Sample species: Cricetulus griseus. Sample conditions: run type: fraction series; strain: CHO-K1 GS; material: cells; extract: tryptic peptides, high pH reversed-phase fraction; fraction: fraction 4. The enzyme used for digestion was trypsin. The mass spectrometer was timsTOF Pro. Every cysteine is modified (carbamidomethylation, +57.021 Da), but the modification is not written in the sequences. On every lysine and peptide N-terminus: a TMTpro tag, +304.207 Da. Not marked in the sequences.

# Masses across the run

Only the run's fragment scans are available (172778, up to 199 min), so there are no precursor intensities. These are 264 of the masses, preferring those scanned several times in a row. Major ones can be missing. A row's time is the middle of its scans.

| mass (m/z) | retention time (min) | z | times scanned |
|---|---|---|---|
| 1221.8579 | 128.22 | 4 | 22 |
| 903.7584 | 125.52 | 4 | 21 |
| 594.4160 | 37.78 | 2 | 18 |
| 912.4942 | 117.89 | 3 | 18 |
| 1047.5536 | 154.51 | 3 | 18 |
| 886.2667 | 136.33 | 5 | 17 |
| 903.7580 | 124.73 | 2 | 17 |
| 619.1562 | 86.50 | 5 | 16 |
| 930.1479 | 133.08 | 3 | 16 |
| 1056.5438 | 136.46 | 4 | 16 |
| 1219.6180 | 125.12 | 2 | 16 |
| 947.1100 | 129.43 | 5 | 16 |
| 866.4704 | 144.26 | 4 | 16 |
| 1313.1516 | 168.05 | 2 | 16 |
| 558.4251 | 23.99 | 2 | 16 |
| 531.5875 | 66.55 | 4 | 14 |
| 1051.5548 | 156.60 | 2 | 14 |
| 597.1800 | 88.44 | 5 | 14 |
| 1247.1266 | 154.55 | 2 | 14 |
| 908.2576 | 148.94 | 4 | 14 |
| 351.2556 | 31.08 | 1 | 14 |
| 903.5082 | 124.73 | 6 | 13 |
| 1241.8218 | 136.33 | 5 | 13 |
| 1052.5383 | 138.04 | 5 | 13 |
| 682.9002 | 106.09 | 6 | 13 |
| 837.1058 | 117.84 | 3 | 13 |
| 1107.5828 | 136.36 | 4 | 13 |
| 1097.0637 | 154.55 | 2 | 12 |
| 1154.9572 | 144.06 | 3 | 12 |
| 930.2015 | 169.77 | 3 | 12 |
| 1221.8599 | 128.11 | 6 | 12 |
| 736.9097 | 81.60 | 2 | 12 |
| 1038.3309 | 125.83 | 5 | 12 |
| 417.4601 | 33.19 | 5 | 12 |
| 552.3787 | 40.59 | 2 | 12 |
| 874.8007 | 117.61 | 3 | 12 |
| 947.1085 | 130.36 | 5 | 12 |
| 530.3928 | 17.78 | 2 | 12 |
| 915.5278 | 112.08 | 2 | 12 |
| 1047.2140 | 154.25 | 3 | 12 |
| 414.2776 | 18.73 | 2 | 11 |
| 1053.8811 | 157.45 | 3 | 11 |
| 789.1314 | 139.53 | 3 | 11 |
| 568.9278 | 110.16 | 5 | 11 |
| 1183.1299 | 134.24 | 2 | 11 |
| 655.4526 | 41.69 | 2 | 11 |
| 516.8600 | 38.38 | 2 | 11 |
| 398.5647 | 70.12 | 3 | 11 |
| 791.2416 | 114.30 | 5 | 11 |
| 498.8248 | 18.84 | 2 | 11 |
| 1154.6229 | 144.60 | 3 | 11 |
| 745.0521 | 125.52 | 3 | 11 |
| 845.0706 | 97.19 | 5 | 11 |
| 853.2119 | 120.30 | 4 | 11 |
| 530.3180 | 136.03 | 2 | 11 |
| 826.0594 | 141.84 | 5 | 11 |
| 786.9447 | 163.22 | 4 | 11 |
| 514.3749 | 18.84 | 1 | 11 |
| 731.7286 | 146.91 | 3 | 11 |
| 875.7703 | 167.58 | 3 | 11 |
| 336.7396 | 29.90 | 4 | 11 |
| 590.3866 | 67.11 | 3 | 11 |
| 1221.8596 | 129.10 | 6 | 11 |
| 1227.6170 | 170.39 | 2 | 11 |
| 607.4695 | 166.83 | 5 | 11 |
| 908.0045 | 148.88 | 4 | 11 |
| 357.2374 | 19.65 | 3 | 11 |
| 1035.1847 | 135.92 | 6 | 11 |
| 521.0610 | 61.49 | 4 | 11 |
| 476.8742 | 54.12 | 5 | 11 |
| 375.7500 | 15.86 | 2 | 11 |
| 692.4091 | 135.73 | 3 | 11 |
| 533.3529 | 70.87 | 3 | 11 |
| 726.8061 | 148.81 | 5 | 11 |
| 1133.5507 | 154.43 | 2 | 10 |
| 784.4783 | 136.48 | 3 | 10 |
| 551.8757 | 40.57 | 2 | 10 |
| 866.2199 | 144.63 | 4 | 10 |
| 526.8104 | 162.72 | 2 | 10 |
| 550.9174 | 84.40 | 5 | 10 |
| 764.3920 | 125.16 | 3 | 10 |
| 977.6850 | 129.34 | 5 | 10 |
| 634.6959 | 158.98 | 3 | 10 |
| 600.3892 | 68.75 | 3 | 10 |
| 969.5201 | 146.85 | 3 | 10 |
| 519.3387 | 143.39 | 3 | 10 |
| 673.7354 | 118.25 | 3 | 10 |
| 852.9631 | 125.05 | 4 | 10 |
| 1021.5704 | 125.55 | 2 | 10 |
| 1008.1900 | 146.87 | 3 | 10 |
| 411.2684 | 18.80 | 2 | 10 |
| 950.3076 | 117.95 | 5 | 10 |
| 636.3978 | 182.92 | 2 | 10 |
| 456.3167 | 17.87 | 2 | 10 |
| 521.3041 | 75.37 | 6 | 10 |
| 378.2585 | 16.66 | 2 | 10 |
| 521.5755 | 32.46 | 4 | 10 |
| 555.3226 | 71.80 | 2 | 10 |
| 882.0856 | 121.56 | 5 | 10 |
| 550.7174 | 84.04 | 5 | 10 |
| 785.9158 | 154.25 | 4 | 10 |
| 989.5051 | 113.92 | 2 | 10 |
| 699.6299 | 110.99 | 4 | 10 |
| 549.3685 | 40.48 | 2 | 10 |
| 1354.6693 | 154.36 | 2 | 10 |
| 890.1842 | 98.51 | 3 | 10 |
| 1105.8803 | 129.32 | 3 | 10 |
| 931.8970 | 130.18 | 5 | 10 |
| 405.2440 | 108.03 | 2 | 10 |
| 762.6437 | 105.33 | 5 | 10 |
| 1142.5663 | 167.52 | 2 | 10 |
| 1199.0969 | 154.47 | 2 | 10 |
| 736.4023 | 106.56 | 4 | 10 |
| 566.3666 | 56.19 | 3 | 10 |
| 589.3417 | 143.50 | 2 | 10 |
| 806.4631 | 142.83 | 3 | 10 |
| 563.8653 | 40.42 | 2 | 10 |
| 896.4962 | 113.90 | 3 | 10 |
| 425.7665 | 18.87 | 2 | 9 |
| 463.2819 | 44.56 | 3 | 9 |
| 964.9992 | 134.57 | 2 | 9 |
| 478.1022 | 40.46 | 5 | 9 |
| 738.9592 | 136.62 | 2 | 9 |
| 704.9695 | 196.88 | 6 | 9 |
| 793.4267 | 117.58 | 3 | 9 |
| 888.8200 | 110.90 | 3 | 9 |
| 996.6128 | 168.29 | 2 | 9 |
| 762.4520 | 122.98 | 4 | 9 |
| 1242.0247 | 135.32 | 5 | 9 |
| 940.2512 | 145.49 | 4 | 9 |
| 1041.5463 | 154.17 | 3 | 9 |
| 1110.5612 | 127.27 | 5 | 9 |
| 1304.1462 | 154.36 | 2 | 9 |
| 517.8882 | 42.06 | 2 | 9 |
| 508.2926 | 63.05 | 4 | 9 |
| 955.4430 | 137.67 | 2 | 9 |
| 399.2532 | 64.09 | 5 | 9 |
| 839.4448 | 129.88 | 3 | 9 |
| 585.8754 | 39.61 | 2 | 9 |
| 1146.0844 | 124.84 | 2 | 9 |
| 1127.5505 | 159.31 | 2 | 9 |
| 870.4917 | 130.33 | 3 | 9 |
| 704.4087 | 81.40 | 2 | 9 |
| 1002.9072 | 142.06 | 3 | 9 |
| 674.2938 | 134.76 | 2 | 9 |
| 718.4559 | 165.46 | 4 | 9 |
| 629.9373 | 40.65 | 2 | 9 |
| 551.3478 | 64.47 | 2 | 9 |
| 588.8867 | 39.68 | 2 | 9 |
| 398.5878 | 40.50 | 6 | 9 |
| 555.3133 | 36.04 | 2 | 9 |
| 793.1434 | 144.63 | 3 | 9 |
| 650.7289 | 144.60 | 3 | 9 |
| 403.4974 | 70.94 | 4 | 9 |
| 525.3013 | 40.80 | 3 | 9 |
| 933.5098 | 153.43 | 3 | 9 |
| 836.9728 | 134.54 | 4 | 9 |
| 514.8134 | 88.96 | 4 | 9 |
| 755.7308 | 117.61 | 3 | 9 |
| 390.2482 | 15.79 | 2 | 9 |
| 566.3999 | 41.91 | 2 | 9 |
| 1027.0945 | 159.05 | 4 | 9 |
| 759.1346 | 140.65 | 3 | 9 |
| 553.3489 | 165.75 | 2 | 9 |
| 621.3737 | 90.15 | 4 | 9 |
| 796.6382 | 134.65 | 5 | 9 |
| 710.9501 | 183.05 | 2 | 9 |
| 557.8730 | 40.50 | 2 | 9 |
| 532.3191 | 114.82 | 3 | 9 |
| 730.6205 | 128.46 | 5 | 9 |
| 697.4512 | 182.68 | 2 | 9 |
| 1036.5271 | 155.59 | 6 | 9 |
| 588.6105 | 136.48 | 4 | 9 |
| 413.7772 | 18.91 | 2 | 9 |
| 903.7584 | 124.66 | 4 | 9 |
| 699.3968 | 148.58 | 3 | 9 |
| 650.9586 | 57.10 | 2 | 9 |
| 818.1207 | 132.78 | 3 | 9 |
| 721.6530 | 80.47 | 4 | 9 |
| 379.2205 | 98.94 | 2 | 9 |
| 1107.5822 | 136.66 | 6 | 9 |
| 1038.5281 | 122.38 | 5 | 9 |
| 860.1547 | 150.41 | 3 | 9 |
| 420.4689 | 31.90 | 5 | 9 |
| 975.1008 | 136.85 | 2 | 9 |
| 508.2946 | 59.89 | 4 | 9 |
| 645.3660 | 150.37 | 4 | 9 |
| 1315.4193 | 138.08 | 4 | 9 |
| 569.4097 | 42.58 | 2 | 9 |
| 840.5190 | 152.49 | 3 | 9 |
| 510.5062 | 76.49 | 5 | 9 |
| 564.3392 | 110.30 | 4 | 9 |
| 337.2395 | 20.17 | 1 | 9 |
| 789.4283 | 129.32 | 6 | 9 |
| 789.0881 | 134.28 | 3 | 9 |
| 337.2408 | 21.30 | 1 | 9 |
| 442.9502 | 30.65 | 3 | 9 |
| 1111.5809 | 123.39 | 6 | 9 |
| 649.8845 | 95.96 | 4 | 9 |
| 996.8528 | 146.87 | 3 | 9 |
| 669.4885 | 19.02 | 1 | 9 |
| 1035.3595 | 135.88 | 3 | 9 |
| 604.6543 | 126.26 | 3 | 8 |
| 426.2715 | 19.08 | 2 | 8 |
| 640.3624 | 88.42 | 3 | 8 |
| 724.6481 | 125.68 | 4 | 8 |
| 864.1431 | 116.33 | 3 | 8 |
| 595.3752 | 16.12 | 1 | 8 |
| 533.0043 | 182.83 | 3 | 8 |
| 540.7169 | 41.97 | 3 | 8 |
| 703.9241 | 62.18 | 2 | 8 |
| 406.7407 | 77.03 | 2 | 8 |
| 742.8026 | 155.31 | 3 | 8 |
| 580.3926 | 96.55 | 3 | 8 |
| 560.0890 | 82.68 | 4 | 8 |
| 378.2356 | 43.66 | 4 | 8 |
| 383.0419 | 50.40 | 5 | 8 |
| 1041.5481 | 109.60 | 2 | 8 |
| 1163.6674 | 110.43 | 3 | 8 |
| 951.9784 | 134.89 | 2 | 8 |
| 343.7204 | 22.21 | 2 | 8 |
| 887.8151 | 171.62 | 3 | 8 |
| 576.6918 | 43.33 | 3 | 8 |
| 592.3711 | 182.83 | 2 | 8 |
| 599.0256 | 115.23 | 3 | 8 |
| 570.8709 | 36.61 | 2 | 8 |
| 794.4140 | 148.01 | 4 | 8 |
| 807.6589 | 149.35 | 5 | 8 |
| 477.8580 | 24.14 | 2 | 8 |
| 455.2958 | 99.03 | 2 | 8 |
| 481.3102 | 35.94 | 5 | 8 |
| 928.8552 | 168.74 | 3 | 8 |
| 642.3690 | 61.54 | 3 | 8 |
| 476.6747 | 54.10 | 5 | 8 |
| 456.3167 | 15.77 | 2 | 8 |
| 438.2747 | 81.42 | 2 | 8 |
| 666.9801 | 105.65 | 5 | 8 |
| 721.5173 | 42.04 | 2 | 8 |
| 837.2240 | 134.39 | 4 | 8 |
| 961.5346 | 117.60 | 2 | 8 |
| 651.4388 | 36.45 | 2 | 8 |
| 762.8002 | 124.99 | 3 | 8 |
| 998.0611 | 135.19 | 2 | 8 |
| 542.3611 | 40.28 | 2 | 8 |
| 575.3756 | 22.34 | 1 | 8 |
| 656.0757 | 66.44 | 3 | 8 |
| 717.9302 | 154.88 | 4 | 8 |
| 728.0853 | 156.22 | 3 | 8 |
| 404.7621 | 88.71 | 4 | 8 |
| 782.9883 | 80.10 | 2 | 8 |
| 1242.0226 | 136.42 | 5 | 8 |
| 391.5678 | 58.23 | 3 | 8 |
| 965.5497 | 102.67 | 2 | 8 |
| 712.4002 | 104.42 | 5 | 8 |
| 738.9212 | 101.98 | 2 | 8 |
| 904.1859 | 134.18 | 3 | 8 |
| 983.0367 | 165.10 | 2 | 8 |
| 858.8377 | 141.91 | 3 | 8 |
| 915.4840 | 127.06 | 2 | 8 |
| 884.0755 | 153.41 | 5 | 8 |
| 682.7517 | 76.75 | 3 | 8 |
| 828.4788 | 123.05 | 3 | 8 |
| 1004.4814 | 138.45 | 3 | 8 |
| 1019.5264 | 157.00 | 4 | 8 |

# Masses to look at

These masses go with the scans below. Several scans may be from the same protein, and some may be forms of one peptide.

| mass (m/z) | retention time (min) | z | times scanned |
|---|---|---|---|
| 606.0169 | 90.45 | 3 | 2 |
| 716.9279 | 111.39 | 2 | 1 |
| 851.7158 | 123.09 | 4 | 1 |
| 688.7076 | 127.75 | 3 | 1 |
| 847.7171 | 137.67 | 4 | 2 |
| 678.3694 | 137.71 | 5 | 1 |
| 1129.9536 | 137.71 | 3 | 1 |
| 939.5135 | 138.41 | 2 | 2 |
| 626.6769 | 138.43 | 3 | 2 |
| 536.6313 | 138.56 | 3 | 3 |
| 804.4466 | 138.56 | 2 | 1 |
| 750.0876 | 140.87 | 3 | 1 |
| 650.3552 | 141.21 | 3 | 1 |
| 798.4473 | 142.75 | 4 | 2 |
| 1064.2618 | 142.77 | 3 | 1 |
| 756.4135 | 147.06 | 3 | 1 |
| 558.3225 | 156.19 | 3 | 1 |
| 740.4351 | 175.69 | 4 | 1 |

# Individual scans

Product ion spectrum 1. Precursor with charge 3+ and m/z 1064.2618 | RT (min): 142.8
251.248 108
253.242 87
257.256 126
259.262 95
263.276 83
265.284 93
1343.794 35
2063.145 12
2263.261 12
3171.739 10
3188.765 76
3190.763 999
Labelled peaks:
* 1343.79 = b7
* 2063.15 = b14
* 2263.26 = b16
* 3190.76 = prec
Peptide call: AVTGYKDPYSGTTISLFQAMK, probability 0.60

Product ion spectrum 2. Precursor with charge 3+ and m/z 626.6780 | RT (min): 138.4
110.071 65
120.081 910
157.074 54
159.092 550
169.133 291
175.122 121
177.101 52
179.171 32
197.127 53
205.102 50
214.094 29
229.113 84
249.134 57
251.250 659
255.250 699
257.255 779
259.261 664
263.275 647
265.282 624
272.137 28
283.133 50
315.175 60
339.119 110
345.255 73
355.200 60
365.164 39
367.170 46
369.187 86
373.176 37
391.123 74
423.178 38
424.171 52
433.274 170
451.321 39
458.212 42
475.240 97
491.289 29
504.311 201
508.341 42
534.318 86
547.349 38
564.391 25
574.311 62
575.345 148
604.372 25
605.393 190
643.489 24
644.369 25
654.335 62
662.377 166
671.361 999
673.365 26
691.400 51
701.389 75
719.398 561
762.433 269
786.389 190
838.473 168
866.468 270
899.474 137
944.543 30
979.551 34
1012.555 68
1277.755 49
Labelled peaks:
* 120.08 = immonium F
* 159.09 = immonium W
* 169.13 = internal-PV-28
* 175.12 = y1
* 197.13 = internal-PV
* 272.14 = y2-17
* 433.27 = b1
* 458.21 = y3-17
* 475.24 = y3
* 504.31 = b2
* 547.35 = a3
* 574.31 = y4
* 575.35 = b3
* 644.37 = b4-18
* 654.34 = y5-17
* 662.38 = b4
* 671.36 = y5
* 691.40 = a5
* 701.39 = b5-18
* 719.40 = b5
* 786.39 = y6
* 838.47 = a6
* 866.47 = b6
* 899.47 = y7
* 979.55 = b7
* 1012.56 = y8
Peptide call: QAASGFLLDPVWNR, probability 0.99

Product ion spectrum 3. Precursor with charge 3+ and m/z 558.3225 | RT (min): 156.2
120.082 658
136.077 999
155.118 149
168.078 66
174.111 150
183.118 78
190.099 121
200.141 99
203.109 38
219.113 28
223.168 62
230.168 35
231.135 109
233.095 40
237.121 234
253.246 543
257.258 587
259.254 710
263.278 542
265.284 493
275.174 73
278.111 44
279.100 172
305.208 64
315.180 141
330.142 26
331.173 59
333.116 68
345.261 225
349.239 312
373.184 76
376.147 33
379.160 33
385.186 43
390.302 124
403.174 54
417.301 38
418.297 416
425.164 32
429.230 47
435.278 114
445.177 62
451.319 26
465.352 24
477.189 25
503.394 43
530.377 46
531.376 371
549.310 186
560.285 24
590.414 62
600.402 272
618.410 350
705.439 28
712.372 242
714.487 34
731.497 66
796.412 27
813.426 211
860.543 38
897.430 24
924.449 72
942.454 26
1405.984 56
Labelled peaks:
* 120.08 = immonium F
* 136.08 = immonium Y
* 278.11 = internal-YN
* 379.16 = internal-TYN
* 390.30 = a1
* 418.30 = b1
* 435.28 = y3
* 503.39 = a2
* 531.38 = b2
* 549.31 = y4
* 590.41 = a3
* 600.40 = b3-18
* 618.41 = b3
* 712.37 = y5
* 731.50 = b4
* 796.41 = y6-17
* 813.43 = y6
* 860.54 = b5
* 924.45 = y7-18
* 942.45 = y7
Peptide call: IISLETYNLFR, probability 0.99

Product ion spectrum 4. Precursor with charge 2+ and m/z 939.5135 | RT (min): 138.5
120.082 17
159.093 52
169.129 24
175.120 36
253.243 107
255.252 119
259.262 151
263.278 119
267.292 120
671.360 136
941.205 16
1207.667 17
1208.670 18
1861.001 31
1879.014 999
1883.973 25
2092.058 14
Labelled peaks:
* 120.08 = immonium F
* 159.09 = immonium W
* 175.12 = y1
* 671.36 = y5
* 1207.67 = b9
* 1208.67 = b9 13C
Peptide call: QAASGFLLDPVWNR, probability 0.60

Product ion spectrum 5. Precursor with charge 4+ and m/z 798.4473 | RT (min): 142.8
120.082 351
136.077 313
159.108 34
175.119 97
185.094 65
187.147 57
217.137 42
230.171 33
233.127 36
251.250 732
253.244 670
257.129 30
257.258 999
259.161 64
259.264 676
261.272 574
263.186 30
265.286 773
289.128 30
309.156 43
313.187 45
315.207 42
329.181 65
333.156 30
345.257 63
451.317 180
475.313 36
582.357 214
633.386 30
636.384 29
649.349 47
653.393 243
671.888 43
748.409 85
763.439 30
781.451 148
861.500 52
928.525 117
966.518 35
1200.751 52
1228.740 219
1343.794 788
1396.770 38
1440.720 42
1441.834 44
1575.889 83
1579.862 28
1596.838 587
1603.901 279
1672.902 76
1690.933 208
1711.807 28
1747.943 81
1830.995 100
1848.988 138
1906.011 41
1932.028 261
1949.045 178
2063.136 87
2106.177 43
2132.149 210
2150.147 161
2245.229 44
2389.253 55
Labelled peaks:
* 120.08 = immonium F
* 136.08 = immonium Y
* 451.32 = y1
* 475.31 = b2
* 582.36 = y2
* 633.39 = b4
* 653.39 = y3
* 671.89 = y9^2
* 763.44 = y4-18
* 781.45 = y4
* 928.53 = y5
* 966.52 = b13-18^2
* 1200.75 = a6
* 1228.74 = b6
* 1343.79 = b7
* 1575.89 = a9
* 1603.90 = b9
* 1672.90 = b10-18
* 1690.93 = b10
* 1747.94 = b11
* 1831.00 = b12-18
* 1848.99 = b12
* 1932.03 = b13-18
* 2063.14 = b14
* 2132.15 = b15-18
* 2150.15 = b15
* 2245.23 = b16-18
Peptide call: AVTGYKDPYSGTTISLFQAMK, probability 0.99

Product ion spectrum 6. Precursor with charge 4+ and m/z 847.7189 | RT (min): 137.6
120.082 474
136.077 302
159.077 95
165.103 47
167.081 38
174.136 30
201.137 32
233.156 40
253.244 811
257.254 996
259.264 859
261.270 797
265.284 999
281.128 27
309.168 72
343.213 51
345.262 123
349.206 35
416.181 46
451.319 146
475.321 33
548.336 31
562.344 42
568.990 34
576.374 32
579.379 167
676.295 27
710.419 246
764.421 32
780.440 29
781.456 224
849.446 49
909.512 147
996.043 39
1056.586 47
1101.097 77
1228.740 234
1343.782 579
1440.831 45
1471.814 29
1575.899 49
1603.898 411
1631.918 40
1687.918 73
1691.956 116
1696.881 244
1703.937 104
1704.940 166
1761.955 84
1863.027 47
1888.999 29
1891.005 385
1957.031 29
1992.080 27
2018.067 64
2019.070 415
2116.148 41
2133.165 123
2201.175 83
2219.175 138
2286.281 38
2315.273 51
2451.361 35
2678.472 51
Labelled peaks:
* 120.08 = immonium F
* 136.08 = immonium Y
* 159.08 = internal-TG
* 416.18 = internal-TGEQ
* 451.32 = y1
* 475.32 = b2
* 548.34 = internal-KD
* 562.34 = y2-17
* 576.37 = b3
* 579.38 = y2
* 676.30 = internal-PYTGEQ
* 710.42 = y3
* 764.42 = y4-17
* 781.46 = y4
* 909.51 = y5
* 1056.59 = y6
* 1101.10 = b15-18^2
* 1228.74 = b6
* 1343.78 = b7
* 1440.83 = b8
* 1575.90 = a9
* 1603.90 = b9
* 1687.92 = b10-17
* 1704.94 = b10
* 1761.96 = b11
* 1891.01 = b12
* 2019.07 = b13
* 2201.18 = b15-18
* 2219.18 = b15
* 2315.27 = b16-17
Peptide call: AVTGYKDPYTGEQISLFQAMQK, probability 0.99

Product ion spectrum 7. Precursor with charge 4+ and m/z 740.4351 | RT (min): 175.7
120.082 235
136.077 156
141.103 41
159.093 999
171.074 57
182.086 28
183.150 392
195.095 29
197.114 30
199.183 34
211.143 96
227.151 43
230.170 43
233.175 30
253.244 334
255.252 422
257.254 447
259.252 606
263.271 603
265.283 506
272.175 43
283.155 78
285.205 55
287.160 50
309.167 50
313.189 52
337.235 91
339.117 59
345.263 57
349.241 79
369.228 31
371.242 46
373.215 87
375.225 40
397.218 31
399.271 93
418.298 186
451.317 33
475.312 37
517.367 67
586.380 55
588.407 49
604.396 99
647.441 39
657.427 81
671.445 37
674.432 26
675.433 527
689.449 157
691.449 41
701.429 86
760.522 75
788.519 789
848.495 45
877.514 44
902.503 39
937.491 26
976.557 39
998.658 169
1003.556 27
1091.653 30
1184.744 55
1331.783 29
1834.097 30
Labelled peaks:
* 120.08 = immonium F
* 371.24 = y3
* 475.31 = b2
* 588.41 = b3
* 671.45 = b4-18
* 689.45 = b4
* 902.50 = y8
* 1003.56 = y9
Peptide call: GLLTPSTATLLLEAQAATGFLVDPVR, probability 0.60

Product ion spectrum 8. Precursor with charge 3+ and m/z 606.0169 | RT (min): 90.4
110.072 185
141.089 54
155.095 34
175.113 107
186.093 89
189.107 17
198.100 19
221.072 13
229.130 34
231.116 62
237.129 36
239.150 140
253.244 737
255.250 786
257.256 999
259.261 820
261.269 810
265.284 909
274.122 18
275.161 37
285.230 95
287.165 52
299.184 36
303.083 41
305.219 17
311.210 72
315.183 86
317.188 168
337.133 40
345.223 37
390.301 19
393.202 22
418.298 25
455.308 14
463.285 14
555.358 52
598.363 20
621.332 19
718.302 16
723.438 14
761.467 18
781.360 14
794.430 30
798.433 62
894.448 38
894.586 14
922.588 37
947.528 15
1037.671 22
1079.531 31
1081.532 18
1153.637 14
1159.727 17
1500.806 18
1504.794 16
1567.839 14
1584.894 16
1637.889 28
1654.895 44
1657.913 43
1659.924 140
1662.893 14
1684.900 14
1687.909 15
Labelled peaks:
* 345.22 = y3
* 598.36 = b5^2
* 621.33 = y5
* 781.36 = y6
* 894.45 = y7
* 894.59 = a3
* 922.59 = b3
* 1079.53 = y9
Peptide call: KGQLCFEGLR, probability 0.90

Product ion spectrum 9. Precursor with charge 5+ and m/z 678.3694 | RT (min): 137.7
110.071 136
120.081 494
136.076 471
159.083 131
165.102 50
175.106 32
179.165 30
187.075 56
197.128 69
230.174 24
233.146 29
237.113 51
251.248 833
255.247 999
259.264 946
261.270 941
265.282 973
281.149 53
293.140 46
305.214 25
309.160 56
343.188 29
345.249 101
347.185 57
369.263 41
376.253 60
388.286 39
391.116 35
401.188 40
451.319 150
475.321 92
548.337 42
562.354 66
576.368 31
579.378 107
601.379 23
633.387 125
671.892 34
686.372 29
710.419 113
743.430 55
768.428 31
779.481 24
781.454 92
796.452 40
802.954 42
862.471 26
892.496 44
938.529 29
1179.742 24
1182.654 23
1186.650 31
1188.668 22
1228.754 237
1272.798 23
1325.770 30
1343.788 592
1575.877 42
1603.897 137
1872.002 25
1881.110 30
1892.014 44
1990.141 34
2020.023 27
The same neutral mass as scan 6, in a different charge state and at about the same time. The peaks in common include scan 6's b3, b6, b7, b9, y1, y2, y3 and y4.
Labelled peaks:
* 120.08 = immonium F
* 136.08 = immonium Y
* 305.21 = whole tag
* 376.25 = b1
* 451.32 = y1
* 475.32 = b2
* 562.35 = y2-17
* 576.37 = b3
* 579.38 = y2
* 633.39 = b4
* 710.42 = y3
* 781.45 = y4
* 796.45 = b5
* 892.50 = y5-17
* 1228.75 = b6
* 1325.77 = b7-18
* 1343.79 = b7
* 1603.90 = b9
Peptide call: AVTGYKDPYTGEQISLFQAMQK, probability 0.99

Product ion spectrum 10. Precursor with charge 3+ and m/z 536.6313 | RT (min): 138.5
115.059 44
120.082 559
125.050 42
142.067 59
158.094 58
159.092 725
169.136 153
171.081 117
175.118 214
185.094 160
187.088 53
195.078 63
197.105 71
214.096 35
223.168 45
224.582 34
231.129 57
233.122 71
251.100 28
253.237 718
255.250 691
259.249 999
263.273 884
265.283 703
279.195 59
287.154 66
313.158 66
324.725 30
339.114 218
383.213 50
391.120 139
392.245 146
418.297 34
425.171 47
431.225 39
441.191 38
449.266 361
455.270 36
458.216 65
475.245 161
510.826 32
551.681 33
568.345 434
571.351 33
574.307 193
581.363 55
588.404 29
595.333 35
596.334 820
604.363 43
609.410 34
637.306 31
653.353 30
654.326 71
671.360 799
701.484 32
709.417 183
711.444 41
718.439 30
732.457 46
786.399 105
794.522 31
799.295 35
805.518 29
Against scan 2, this peptide measures about 270.14 Da lighter. The peaks in common include that scan's y1, y4 and y5. Shifted by that mass: scan 2's b4 to 392.25 (b1 here), b5 to 449.27 (b2 here), b6 to 596.33 (b3 here), b7 to 709.42 (b4 here).
Labelled peaks:
* 120.08 = immonium F
* 158.09 = y1-17
* 159.09 = immonium W
* 175.12 = y1
* 392.25 = b1
* 449.27 = b2
* 458.22 = y3-17
* 568.35 = a3
* 574.31 = y4
* 596.33 = b3
* 671.36 = y5
* 709.42 = b4
Peptide call: SGFLLDPVWNR, probability 0.99

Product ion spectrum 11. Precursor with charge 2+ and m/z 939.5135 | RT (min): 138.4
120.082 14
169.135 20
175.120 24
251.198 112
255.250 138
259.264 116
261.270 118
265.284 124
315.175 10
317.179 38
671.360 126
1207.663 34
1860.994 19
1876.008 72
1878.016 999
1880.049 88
Labelled peaks:
* 120.08 = immonium F
* 175.12 = y1
* 671.36 = y5
* 1207.66 = b9
* 1878.02 = prec
Peptide call: QAASGFLLDPVWNR, probability 0.60

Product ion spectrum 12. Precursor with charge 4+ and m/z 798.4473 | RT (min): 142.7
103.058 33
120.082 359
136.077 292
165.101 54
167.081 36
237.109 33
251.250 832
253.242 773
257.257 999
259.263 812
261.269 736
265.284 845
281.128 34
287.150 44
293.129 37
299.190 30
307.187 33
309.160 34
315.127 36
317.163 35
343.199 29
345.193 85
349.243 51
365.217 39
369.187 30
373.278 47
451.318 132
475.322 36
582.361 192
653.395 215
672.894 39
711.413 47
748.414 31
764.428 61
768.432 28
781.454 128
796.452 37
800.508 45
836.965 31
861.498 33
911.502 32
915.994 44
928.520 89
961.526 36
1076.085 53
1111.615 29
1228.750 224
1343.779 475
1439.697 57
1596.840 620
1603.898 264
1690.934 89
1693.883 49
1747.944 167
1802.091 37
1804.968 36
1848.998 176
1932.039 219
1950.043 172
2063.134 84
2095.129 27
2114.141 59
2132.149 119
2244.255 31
Same precursor as scan 5 and at about the same time. The peaks in common include scan 5's b11, b12, b14, y1, y2, y3, y4 and y5.
Labelled peaks:
* 120.08 = immonium F
* 136.08 = immonium Y
* 451.32 = y1
* 475.32 = b2
* 582.36 = y2
* 653.40 = y3
* 764.43 = y4-17
* 781.45 = y4
* 796.45 = b5
* 836.97 = b10-18^2
* 911.50 = y5-17
* 915.99 = b12-18^2
* 928.52 = y5
* 1111.62 = y7-17
* 1228.75 = b6
* 1343.78 = b7
* 1603.90 = b9
* 1690.93 = b10
* 1747.94 = b11
* 1849.00 = b12
* 1932.04 = b13-18
* 1950.04 = b13
* 2063.13 = b14
* 2132.15 = b15-18
Peptide call: AVTGYKDPYSGTTISLFQAMK, probability 0.99

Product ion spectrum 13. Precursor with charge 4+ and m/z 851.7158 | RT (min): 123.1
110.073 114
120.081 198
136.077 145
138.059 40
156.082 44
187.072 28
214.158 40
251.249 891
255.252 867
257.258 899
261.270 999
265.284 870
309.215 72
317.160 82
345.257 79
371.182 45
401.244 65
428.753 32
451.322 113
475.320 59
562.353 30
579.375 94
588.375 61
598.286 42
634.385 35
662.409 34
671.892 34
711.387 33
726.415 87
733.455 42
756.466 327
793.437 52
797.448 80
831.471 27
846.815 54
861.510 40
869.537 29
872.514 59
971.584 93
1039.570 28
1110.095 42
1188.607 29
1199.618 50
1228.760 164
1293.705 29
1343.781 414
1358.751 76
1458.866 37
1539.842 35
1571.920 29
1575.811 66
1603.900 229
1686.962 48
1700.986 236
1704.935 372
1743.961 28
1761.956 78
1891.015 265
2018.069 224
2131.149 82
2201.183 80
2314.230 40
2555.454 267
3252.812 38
Compared with scan 6, the neutral mass is about 15.99 Da heavier. Recurring here: that scan's b6, b7, b9, b10, b11, b12, y1 and y2. Shifted by that mass: scan 6's y3 to 726.42, y4 to 797.45.
Labelled peaks:
* 120.08 = immonium F
* 136.08 = immonium Y
* 451.32 = y1
* 475.32 = b2
* 562.35 = y2-17
* 579.38 = y2
* 726.42 = y3
* 733.46 = y4-64
* 793.44 = b9-18^2
* 797.45 = y4
* 861.51 = y5-64
* 1110.10 = b15^2
* 1228.76 = b6
* 1343.78 = b7
* 1603.90 = b9
* 1686.96 = b10-18
* 1704.94 = b10
* 1743.96 = b11-18
* 1761.96 = b11
* 1891.02 = b12
* 2201.18 = b15-18
* 2314.23 = b16-18
Peptide call: AVTGYKDPYTGEQISLFQAM[Oxidation]QK, probability 0.99

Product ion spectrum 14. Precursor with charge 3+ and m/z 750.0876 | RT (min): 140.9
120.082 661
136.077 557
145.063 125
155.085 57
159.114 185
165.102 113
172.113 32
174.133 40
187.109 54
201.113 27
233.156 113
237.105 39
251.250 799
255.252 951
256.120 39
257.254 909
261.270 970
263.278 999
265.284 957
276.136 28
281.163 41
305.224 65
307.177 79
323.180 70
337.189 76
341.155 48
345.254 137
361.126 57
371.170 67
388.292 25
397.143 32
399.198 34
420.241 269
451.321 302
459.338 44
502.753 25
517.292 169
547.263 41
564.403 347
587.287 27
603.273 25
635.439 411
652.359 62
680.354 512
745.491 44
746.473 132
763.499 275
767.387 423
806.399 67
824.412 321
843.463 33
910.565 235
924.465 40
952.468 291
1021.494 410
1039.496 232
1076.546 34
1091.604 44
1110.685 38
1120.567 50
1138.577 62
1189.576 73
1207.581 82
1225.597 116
Labelled peaks:
* 120.08 = immonium F
* 136.08 = immonium Y
* 159.11 = internal-SV-28
* 187.11 = internal-SV
* 276.14 = internal-FQ
* 420.24 = b1
* 451.32 = y1
* 517.29 = b2
* 564.40 = y2
* 635.44 = y3
* 652.36 = a3
* 680.35 = b3
* 745.49 = y4-18
* 746.47 = y4-17
* 763.50 = y4
* 767.39 = b4
* 806.40 = b5-18
* 824.41 = b5
* 910.57 = y5
* 952.47 = b6
* 1021.49 = b7-18
* 1039.50 = b7
* 1110.69 = y7
* 1120.57 = b8-18
* 1138.58 = b8
* 1207.58 = b9-18
* 1225.60 = b9
Peptide call: DPYSGQSVSLFQALK, probability 0.99

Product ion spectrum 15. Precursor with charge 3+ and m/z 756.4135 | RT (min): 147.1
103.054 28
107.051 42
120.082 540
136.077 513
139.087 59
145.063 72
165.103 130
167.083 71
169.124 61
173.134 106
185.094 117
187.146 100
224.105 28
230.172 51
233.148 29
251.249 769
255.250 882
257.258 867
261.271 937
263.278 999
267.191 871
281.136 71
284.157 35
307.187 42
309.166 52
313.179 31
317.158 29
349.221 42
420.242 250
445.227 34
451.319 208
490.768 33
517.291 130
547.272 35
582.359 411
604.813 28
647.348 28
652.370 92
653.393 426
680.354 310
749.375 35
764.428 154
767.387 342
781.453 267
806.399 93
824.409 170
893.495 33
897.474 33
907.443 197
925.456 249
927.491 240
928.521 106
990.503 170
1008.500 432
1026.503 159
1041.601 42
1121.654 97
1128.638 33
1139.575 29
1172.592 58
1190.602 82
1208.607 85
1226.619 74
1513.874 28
Compared with scan 5, the neutral mass is about 923.54 Da lighter. The peaks in common include scan 5's y1, y2, y3, y4 and y5. Moved by the same mass: that scan's b7 to 420.24 (b1 here), b9 to 680.35 (b3 here), b10 to 767.39 (b4 here), b11 to 824.41 (b5 here), b12 to 925.46 (b6 here).
Labelled peaks:
* 120.08 = immonium F
* 136.08 = immonium Y
* 420.24 = b1
* 451.32 = y1
* 517.29 = b2
* 582.36 = y2
* 653.39 = y3
* 680.35 = b3
* 749.38 = b4-18
* 764.43 = y4-17
* 767.39 = b4
* 781.45 = y4
* 806.40 = b5-18
* 824.41 = b5
* 907.44 = b6-18
* 925.46 = b6
* 928.52 = y5
* 1008.50 = b7-18
* 1026.50 = b7
* 1041.60 = y6
* 1128.64 = y7
* 1208.61 = b9-18
* 1226.62 = b9
Peptide call: DPYSGTTISLFQAMK, probability 0.99

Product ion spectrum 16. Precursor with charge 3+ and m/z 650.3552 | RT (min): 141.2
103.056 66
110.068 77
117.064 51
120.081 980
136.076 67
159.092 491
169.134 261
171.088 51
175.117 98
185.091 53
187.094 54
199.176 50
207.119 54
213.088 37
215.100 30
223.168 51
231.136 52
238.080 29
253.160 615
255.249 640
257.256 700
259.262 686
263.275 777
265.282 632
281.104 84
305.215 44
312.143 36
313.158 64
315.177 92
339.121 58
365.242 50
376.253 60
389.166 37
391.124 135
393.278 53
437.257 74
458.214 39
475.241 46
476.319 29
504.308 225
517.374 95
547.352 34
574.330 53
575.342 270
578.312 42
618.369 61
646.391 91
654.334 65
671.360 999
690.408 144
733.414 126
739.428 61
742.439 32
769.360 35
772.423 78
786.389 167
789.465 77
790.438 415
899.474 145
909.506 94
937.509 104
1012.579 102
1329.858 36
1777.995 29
Compared with scan 2, this peptide measures about 71.03 Da heavier. Recurring here: scan 2's y1, y3, y5, y6 and y7. Moved by the same mass: scan 2's b1 to 504.31 (b2 here), b2 to 575.34 (b3 here), b3 to 646.39 (b4 here), b4 to 733.41 (b5 here), b5 to 790.44 (b6 here).
Labelled peaks:
* 120.08 = immonium F
* 159.09 = immonium W
* 175.12 = y1
* 185.09 = internal-DP-28
* 213.09 = internal-DP
* 305.22 = whole tag
* 376.25 = b1
* 458.21 = y3-17
* 475.24 = y3
* 476.32 = a2
* 504.31 = b2
* 547.35 = a3
* 575.34 = b3
* 646.39 = b4
* 654.33 = y5-17
* 671.36 = y5
* 733.41 = b5
* 769.36 = y6-17
* 772.42 = b6-18
* 786.39 = y6
* 790.44 = b6
* 899.47 = y7
* 909.51 = a7
* 937.51 = b7
Peptide call: AQAASGFLLDPVWNR, probability 0.99

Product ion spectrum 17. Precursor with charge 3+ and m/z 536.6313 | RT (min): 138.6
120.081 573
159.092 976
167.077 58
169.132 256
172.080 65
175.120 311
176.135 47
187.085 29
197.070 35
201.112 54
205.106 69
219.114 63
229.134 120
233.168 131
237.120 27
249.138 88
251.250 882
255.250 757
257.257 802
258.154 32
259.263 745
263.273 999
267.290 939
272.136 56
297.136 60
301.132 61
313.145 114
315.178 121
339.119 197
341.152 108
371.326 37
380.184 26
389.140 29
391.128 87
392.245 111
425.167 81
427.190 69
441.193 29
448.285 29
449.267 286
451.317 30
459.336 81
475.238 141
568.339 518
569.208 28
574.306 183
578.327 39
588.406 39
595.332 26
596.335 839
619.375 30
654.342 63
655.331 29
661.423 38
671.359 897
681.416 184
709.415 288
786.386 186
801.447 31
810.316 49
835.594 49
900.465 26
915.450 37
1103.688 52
Same precursor as scan 10 and at about the same time. Recurring here: that scan's b1, b2, b3, b4, y1, y4 and y5.
Labelled peaks:
* 120.08 = immonium F
* 159.09 = immonium W
* 175.12 = y1
* 272.14 = y2-17
* 392.25 = b1
* 449.27 = b2
* 475.24 = y3
* 568.34 = a3
* 574.31 = y4
* 578.33 = b3-18
* 596.34 = b3
* 654.34 = y5-17
* 671.36 = y5
* 709.42 = b4
* 786.39 = y6
Peptide call: SGFLLDPVWNR, probability 0.99

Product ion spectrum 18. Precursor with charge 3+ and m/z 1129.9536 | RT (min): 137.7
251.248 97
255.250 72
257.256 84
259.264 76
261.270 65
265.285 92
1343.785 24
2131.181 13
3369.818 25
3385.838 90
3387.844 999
Labelled peaks:
* 1343.79 = b7
* 3387.84 = prec
Peptide call: AVTGYKDPYTGEQISLFQAMQK, probability 0.60

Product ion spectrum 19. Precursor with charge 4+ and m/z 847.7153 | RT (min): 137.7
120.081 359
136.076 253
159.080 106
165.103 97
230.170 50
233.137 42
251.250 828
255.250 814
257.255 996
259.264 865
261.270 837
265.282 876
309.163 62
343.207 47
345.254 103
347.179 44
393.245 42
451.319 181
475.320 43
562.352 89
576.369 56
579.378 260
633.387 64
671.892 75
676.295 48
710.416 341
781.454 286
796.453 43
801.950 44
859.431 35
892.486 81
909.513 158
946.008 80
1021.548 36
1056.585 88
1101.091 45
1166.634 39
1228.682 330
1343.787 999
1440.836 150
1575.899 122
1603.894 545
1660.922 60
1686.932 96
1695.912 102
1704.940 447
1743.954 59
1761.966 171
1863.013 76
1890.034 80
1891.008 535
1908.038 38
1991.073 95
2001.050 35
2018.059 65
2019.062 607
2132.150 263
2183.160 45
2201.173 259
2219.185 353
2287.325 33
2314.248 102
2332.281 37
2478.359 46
The same precursor as scan 6 and at about the same time. Shared peaks include that scan's b13, b15, y1, y2, y3, y4, y5 and y6.
Labelled peaks:
* 120.08 = immonium F
* 136.08 = immonium Y
* 451.32 = y1
* 475.32 = b2
* 562.35 = y2-17
* 576.37 = b3
* 579.38 = y2
* 633.39 = b4
* 676.30 = internal-PYTGEQ
* 710.42 = y3
* 781.45 = y4
* 796.45 = b5
* 892.49 = y5-17
* 909.51 = y5
* 946.01 = b12^2
* 1056.59 = y6
* 1101.09 = b15-18^2
* 1166.63 = b16^2
* 1343.79 = b7
* 1440.84 = b8
* 1575.90 = a9
* 1603.89 = b9
* 1686.93 = b10-18
* 1704.94 = b10
* 1743.95 = b11-18
* 1761.97 = b11
* 1863.01 = a12
* 1891.01 = b12
* 1991.07 = a13
* 2001.05 = b13-18
* 2019.06 = b13
* 2132.15 = b14
* 2201.17 = b15-18
* 2219.19 = b15
* 2314.25 = b16-18
* 2332.28 = b16
Peptide call: AVTGYKDPYTGEQISLFQAMQK, probability 0.99

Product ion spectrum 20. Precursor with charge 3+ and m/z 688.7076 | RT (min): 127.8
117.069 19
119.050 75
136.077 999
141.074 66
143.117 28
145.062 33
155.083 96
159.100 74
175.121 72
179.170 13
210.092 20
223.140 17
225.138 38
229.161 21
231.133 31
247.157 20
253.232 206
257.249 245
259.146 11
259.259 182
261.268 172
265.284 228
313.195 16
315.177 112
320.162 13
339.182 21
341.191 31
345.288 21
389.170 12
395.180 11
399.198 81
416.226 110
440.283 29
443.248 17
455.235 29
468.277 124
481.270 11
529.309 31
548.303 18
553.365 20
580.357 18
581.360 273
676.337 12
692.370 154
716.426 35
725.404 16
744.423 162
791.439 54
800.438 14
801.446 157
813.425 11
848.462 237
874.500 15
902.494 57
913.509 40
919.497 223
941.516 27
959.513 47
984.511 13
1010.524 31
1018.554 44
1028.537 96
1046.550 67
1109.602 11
Labelled peaks:
* 136.08 = immonium Y
* 145.06 = internal-GS
* 155.08 = internal-PG
* 175.12 = y1
* 320.16 = internal-GVY
* 399.20 = y4-17
* 416.23 = y4
* 440.28 = a1
* 468.28 = b1
* 529.31 = y5
* 553.37 = a2
* 581.36 = b2
* 692.37 = y6
* 716.43 = a3
* 744.42 = b3
* 791.44 = y7
* 801.45 = b4
* 848.46 = y8
* 874.50 = a5
* 902.49 = b5
* 919.50 = y9
* 959.51 = b6
* 1018.55 = a7
* 1028.54 = b7-18
* 1046.55 = b7
Peptide call: YLYGTGSVAGVYLPGSR, probability 0.99

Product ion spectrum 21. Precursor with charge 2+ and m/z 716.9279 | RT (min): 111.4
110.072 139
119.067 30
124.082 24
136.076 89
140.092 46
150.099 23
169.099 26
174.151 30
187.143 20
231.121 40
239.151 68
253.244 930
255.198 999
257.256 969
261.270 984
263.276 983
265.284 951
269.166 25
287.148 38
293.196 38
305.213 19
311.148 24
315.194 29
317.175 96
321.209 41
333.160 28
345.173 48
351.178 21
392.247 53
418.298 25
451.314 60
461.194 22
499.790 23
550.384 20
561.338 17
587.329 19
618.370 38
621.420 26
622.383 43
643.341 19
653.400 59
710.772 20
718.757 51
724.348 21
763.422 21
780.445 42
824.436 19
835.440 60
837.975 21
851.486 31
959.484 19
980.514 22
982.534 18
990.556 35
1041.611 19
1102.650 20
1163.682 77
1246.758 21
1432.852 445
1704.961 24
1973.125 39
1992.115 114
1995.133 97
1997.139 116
Labelled peaks: none made
Peptide call: no confident match

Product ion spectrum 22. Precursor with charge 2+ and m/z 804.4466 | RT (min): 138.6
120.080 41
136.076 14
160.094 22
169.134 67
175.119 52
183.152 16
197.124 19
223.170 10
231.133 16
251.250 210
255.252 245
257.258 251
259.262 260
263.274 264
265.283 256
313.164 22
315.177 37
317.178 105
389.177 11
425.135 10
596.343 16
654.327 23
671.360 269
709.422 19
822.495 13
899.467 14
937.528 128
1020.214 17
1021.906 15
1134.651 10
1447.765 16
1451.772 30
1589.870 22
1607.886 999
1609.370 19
The same neutral mass as scan 10, at another charge and at about the same time. The peaks in common include scan 10's b3, b4, y1 and y5.
Labelled peaks:
* 120.08 = immonium F
* 175.12 = y1
* 596.34 = b3
* 654.33 = y5-17
* 671.36 = y5
* 709.42 = b4
* 822.50 = b5
* 899.47 = y7
* 937.53 = b6
* 1607.89 = prec
Peptide call: SGFLLDPVWNR, probability 0.99

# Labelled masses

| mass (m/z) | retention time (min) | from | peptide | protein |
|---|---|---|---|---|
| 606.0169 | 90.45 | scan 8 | KGQLCFEGLR | Plectin (A0A8C2MMF7) |
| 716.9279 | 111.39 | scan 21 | unknown | - |
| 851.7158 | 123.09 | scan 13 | AVTGYKDPYTGEQISLFQAM[Oxidation]QK | Plectin (A0A8C2MMF7) |
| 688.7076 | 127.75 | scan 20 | YLYGTGSVAGVYLPGSR | Plectin (A0A8C2MMF7) |
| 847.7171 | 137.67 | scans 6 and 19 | AVTGYKDPYTGEQISLFQAMQK | Plectin (A0A8C2MMF7) |
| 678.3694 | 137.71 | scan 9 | AVTGYKDPYTGEQISLFQAMQK | Plectin (A0A8C2MMF7) |
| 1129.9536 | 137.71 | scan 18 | AVTGYKDPYTGEQISLFQAMQK (uncertain) | Plectin (A0A8C2MMF7), if the peptide is right |
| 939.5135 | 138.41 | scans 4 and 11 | QAASGFLLDPVWNR (uncertain) | Plectin (A0A8C2MMF7), if the peptide is right |
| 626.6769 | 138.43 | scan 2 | QAASGFLLDPVWNR | Plectin (A0A8C2MMF7) |
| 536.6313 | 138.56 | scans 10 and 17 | SGFLLDPVWNR | Plectin (A0A8C2MMF7) |
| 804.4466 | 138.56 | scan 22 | SGFLLDPVWNR | Plectin (A0A8C2MMF7) |
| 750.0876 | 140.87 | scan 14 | DPYSGQSVSLFQALK | Plectin (A0A8C2MMF7) |
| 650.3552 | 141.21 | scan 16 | AQAASGFLLDPVWNR | Plectin (A0A8C2MMF7) |
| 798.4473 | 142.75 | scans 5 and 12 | AVTGYKDPYSGTTISLFQAMK | Plectin (A0A8C2MMF7) |
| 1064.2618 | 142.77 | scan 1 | AVTGYKDPYSGTTISLFQAMK (uncertain) | Plectin (A0A8C2MMF7), if the peptide is right |
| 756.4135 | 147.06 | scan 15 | DPYSGTTISLFQAMK | Plectin (A0A8C2MMF7) |
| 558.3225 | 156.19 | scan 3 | IISLETYNLFR | Plectin (A0A8C2MMF7) |
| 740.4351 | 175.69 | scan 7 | GLLTPSTATLLLEAQAATGFLVDPVR (uncertain) | Plectin (A0A8C2MMF7), if the peptide is right |

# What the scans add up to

- Scans 2, 3, 5, 6, 8, 9, 10, 12, 13, 14, 15, 16, 17, 19, 20 and 22: 10 peptides of Plectin (LOC113834516, A0A8C2MMF7). These scans cover residues 2877-2891, 2918-2939, 3114-3123, 3252-3266, 3577-3597, 3802-3812 and 3830-3846 of its 4692 residues. Scans 1, 4, 7, 11 and 18 may belong here too.